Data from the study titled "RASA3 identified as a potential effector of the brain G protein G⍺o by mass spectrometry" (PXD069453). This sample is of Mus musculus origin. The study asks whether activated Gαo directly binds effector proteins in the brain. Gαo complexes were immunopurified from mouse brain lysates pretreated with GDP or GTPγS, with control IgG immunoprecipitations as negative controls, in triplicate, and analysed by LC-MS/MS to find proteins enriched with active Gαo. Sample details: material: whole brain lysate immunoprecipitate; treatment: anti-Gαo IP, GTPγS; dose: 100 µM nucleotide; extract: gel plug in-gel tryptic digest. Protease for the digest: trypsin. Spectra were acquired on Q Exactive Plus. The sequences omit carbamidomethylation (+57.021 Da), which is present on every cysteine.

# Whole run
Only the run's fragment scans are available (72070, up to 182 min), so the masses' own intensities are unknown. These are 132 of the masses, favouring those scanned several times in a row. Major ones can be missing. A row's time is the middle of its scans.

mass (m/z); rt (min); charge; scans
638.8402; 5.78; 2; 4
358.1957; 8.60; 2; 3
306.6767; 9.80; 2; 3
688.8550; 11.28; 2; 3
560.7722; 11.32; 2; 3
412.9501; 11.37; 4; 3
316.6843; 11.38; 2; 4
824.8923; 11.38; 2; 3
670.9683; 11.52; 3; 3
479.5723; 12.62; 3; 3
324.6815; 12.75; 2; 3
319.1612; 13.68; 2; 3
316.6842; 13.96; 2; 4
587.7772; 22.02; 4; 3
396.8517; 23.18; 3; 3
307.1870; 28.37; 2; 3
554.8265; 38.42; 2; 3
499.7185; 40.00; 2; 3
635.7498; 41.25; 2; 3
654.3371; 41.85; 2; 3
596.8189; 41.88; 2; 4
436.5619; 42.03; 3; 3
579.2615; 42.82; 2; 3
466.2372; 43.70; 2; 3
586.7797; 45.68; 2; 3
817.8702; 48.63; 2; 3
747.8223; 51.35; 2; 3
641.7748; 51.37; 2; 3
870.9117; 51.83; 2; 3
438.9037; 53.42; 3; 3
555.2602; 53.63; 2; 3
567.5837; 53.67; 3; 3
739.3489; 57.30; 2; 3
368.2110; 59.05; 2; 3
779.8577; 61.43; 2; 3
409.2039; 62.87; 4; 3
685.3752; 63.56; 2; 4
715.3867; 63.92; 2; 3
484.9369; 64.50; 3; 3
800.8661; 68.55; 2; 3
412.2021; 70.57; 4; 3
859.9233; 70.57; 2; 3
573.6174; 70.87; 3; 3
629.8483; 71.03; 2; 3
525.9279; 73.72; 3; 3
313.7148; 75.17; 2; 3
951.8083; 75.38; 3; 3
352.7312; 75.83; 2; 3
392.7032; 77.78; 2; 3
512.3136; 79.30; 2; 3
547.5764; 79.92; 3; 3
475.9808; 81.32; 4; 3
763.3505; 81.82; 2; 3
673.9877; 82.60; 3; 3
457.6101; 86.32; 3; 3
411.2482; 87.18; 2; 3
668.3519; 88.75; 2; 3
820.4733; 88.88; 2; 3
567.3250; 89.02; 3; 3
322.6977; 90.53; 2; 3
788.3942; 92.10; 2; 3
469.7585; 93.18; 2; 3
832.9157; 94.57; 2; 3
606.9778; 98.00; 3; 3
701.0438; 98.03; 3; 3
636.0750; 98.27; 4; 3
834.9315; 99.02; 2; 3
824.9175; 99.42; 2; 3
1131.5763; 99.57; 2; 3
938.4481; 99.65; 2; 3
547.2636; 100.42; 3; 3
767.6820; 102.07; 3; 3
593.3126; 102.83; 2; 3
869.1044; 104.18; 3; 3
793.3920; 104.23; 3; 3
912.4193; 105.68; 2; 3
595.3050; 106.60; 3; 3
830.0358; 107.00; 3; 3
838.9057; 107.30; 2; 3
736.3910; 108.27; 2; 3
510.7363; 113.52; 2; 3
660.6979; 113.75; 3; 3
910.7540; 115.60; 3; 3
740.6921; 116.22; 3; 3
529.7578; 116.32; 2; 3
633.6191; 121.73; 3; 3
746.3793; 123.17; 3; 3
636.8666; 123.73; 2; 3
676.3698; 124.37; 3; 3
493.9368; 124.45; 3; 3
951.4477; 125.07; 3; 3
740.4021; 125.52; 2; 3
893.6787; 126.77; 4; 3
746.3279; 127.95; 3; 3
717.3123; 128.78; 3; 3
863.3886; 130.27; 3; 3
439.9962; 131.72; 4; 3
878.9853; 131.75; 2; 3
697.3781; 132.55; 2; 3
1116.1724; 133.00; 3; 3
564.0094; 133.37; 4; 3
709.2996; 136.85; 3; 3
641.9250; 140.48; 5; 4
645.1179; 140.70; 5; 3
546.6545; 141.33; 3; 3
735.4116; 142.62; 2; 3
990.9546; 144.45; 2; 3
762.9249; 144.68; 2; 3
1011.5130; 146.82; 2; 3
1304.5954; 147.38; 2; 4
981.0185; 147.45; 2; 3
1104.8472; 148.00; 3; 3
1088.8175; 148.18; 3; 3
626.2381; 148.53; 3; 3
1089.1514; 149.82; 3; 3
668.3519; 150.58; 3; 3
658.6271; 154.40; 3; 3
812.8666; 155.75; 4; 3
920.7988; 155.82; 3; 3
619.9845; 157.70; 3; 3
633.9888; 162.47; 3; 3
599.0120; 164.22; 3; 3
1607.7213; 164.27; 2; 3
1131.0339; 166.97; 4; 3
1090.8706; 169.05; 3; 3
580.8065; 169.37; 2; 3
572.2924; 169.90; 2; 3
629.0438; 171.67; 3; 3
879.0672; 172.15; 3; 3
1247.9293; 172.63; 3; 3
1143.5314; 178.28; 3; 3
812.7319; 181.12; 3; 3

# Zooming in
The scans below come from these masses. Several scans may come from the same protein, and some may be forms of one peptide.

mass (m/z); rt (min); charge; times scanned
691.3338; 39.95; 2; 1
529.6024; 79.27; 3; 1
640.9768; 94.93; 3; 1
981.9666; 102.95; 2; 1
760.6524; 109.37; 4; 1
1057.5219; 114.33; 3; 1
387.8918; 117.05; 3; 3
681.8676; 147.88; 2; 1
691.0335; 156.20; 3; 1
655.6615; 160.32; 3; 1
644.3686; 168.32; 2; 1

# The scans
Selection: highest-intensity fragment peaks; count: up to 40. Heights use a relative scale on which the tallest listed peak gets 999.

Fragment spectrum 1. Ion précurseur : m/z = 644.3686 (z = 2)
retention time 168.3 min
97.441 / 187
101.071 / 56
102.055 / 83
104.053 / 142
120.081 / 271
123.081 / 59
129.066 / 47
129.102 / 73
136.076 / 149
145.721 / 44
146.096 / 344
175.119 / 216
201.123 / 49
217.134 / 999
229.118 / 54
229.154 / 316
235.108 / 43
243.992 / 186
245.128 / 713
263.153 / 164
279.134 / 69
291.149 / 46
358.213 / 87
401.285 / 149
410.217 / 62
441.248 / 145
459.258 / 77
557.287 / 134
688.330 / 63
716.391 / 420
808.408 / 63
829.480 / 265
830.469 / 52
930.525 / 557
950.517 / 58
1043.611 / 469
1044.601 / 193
Assignments:
175.119  y1
401.285  y3
716.391  y6
829.480  y7
930.525  y8
1043.611  y9
245.128  b2
358.213  b3
459.258  b4
441.248  b4-H2O
217.134  a2
201.123  int. DI-CO
229.118  int. DI
102.055  imm E
120.081  imm F
Shortlist:
* [+26.0157]-AFLTLAEDILR (medium, 80%)
Protein: Ras-related protein Rab-10 (Rab10, P61027), if the peptide is right

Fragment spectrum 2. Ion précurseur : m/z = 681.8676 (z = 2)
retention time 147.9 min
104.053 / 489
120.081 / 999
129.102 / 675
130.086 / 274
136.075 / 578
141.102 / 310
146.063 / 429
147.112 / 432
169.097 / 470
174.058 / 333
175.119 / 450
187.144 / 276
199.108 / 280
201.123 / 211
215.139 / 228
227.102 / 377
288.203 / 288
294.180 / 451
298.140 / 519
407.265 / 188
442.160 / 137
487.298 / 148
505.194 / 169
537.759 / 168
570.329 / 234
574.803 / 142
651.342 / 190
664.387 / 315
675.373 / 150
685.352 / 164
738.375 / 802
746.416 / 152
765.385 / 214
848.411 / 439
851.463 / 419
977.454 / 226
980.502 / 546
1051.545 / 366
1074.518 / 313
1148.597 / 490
Assignments:
175.119  y1
651.342  y5
738.375  y6
851.463  y7
980.502  y8
1051.545  y9
1148.597  y10
574.803  y10 2+
215.139  b2
294.180  b3-H2O
187.144  a2
298.140  int. PAE
120.081  imm F
Shortlist:
* ITPAEISSLFER (high, 99%)
Protein: SH3 and multiple ankyrin repeat domains protein 3 (Shank3, Q4ACU6)

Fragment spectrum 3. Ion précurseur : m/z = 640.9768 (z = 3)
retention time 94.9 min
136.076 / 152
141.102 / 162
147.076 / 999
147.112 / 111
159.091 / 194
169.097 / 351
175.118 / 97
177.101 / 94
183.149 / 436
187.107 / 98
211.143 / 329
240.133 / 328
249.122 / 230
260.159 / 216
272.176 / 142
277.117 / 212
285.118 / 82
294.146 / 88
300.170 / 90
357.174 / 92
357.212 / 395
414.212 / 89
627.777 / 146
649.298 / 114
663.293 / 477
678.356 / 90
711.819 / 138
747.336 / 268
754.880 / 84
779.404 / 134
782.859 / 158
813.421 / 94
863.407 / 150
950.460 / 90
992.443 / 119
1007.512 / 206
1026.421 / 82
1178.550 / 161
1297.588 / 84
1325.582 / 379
Assignments:
147.076  y1
260.159  y2
357.212  y3
300.170  b2
414.212  b3
950.460  b7
627.777  b10 2+
1325.582  b11
663.293  b11 2+
711.819  b12 2+
747.336  b13 2+
782.859  b14 2+
272.176  a2
1297.588  a11
141.102  int. AP-CO
169.097  int. AP
183.149  int. PL-CO
211.143  int. PL
240.133  int. APA
136.076  imm Y
159.091  imm W
Shortlist:
* WLNVHYHCSGAPAAPLQ (high, 99%)
Protein: Calcium/calmodulin-dependent protein kinase type II subunit gamma (Camk2g, Q923T9)

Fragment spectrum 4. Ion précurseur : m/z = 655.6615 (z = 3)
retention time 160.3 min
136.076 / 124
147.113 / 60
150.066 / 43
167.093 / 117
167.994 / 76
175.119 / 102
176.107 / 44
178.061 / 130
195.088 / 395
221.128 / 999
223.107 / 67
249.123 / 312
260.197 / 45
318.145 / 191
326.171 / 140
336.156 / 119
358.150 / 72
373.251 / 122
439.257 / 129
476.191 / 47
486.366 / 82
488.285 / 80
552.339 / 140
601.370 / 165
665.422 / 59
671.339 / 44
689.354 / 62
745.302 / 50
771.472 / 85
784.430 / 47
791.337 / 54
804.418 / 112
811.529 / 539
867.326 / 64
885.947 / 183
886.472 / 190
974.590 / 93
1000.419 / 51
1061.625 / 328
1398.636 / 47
Assignments:
175.119  y1
373.251  y3
488.285  y4
601.370  y5
771.472  y7
804.418  y15 2+
885.947  y16 2+
195.088  b2
358.150  b3
867.326  b8
167.093  a2
136.076  imm Y
Shortlist:
* GHYTEGAELVDAVLDVVR plus a sodium ion in place of a proton (+21.982 Da), site not determined (low, 40%)
Protein: Tubulin beta-4A chain (Tubb4a, Q9D6F9), if the peptide is right

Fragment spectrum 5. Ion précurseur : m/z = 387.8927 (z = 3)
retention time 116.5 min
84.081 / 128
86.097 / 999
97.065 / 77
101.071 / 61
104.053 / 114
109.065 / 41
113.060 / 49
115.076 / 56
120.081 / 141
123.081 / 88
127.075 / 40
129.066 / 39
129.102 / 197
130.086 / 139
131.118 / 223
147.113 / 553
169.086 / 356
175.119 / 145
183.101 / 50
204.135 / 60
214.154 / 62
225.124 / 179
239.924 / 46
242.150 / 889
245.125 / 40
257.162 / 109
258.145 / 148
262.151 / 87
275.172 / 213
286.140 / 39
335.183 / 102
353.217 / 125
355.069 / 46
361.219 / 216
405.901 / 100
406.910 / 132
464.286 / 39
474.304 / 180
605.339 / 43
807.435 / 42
Assignments:
175.119  y1
262.151  y2
361.219  y3
474.304  y4
605.339  y5
807.435  y7
129.066  b2
242.150  b3
245.125  y2-NH3
101.071  a2
214.154  a3
86.097  imm L/I
104.053  imm M
Shortlist:
* GAILTTMLVSR (high, 99%)
Protein: Calcium/calmodulin-dependent protein kinase type II subunit gamma (Camk2g, Q923T9)

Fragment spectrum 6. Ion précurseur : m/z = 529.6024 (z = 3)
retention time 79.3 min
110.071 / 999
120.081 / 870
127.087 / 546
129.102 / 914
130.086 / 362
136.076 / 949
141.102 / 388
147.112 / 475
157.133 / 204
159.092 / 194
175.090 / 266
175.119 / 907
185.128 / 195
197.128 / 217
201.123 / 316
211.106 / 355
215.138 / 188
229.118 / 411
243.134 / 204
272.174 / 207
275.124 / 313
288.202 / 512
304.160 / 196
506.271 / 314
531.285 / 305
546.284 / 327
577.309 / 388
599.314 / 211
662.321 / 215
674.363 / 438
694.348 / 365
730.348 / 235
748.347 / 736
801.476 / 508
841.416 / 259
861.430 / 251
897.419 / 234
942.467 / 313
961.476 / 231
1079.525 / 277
Assignments:
175.119  y1
272.174  y2
506.271  y4
577.309  y5
674.363  y6
120.081  imm F
Shortlist:
* DSERGPLASPAFSPR (fairly high, 90%)
Protein: SH3 and multiple ankyrin repeat domains protein 3 (Shank3, Q4ACU6)

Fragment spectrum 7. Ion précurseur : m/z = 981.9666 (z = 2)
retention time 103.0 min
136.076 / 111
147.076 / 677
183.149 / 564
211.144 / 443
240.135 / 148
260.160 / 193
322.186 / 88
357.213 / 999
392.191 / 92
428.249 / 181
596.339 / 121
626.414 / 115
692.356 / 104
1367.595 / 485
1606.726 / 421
Assignments:
147.076  y1
260.160  y2
357.213  y3
428.249  y4
596.339  y6
692.356  b5
1367.595  b11
1606.726  b14
183.149  int. PL-CO
211.144  int. PL
240.135  int. APA
136.076  imm Y
Shortlist:
* [+42.0106]-WLNVHYHCSGAPAAPLQ (low, 40%)
Protein: Calcium/calmodulin-dependent protein kinase type II subunit gamma (Camk2g, Q923T9), if the peptide is right

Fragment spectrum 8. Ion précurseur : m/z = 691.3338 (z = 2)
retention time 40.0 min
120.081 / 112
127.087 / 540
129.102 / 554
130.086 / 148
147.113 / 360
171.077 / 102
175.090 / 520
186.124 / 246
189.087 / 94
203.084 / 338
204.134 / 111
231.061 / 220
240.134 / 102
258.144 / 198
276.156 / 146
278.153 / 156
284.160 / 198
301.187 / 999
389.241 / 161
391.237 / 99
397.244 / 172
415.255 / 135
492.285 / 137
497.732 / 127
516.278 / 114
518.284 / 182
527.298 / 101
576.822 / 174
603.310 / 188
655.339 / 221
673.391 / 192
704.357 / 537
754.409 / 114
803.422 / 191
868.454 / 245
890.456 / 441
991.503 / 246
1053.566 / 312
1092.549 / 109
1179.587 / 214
Assignments:
147.113  y1
204.134  y2
301.187  y3
516.278  y5
603.310  y6
704.357  y7
803.422  y8
890.456  y9
991.503  y10
1092.549  y11
1179.587  y12
203.084  b2
129.102  y1-H2O
130.086  y1-NH3
186.124  y2-H2O
284.160  y3-NH3
175.090  a2
171.077  int. ST-H2O
189.087  int. ST
Shortlist:
* AMSTTSVTSSQPGK (high, 99%)
Protein: Drebrin-like protein (Dbnl, Q62418)

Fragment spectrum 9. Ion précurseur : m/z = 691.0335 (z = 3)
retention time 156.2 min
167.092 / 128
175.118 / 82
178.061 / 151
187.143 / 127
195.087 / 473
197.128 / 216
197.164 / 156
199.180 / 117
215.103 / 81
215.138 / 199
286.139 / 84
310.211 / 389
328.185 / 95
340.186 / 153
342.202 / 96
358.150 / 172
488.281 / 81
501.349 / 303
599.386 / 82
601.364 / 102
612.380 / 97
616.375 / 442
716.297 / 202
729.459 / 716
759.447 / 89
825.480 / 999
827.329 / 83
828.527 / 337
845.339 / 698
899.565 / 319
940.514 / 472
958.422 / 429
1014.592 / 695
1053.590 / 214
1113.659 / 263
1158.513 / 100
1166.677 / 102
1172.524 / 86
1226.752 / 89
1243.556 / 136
Assignments:
501.349  y4
616.375  y5
729.459  y6
828.527  y7
899.565  y8
1014.592  y9
1113.659  y10
1226.752  y11
195.087  b2
358.150  b3
716.297  b7
845.339  b8
958.422  b9
1172.524  b11
1243.556  b12
827.329  b8-H2O
167.092  a2
215.103  int. VD
286.139  int. VDA
328.185  int. LVD
342.202  int. ELV
Shortlist:
* GHYTEGAELVDAVLDVVRK (high, 99%)
Protein: Tubulin beta-4A chain (Tubb4a, Q9D6F9)

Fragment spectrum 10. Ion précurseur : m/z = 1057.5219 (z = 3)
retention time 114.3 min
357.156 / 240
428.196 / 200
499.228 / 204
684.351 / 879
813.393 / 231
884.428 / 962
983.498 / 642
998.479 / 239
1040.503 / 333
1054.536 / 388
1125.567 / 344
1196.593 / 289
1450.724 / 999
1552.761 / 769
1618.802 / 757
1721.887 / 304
Assignments:
684.351  y6
813.393  y7
884.428  y8
983.498  y9
1054.536  y10
1125.567  y11
1552.761  y15
1040.503  b10
1450.724  b14
1618.802  b16
428.196  int. APMQ
Shortlist:
* LGAEEERPGTPELAPAPMQAAAVAEPMPSPR (fairly high, 90%)
Protein: SH3 and multiple ankyrin repeat domains protein 3 (Shank3, Q4ACU6)

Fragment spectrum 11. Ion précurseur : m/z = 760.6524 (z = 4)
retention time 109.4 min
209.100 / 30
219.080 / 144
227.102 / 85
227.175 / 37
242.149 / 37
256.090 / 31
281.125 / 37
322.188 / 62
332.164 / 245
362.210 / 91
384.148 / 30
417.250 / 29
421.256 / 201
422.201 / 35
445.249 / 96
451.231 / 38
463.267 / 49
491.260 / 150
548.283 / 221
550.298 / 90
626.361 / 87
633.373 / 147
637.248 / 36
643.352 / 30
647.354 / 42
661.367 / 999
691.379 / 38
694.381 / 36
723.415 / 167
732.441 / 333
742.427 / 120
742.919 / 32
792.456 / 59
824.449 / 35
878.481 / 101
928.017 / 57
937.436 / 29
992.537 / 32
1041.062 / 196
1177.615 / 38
Assignments:
626.361  y5
723.415  y6
362.210  y6 2+
463.267  y13 3+
742.919  y14 2+
792.456  y15 2+
878.481  y17 2+
928.017  y18 2+
992.537  y19 2+
1041.062  y20 2+
1177.615  y23 2+
219.080  b2
332.164  b3
445.249  b4
417.250  a4
Shortlist:
* SMIILQDSAPEVGDVPRPAPAATPPERPK (high, 99%)
Protein: SH3 and multiple ankyrin repeat domains protein 3 (Shank3, Q4ACU6)

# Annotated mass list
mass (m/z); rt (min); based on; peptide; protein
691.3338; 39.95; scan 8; AMSTTSVTSSQPGK; Dbnl
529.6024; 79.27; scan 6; DSERGPLASPAFSPR; Shank3
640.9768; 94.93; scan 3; WLNVHYHCSGAPAAPLQ; Camk2g
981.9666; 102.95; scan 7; [+42.0106]-WLNVHYHCSGAPAAPLQ (only a guess); Camk2g, if the peptide is right
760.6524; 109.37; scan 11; SMIILQDSAPEVGDVPRPAPAATPPERPK; Shank3
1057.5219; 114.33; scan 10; LGAEEERPGTPELAPAPMQAAAVAEPMPSPR; Shank3
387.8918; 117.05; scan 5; GAILTTMLVSR; Camk2g
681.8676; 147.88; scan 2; ITPAEISSLFER; Shank3
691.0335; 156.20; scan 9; GHYTEGAELVDAVLDVVRK; Tubb4a
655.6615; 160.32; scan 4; GHYTEGAELVDAVLDVVR with a sodium ion in place of a proton (+21.982 Da) (unlocalised) (only a guess); Tubb4a, if the peptide is right
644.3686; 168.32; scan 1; [+26.0157]-AFLTLAEDILR (uncertain); Rab10, if the peptide is right

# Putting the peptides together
- Scans 2, 6, 10 and 11: 4 peptides of SH3 and multiple ankyrin repeat domains protein 3 (Shank3, Q4ACU6). These scans cover residues 748-759, 890-918, 1151-1165 and 1225-1255 of its 1730 residues.
- Scans 3 and 5: 2 peptides of Calcium/calmodulin-dependent protein kinase type II subunit gamma (Camk2g, Q923T9). These scans cover residues 302-312 and 513-529 of its 529 residues. Scan 7 may belong here too.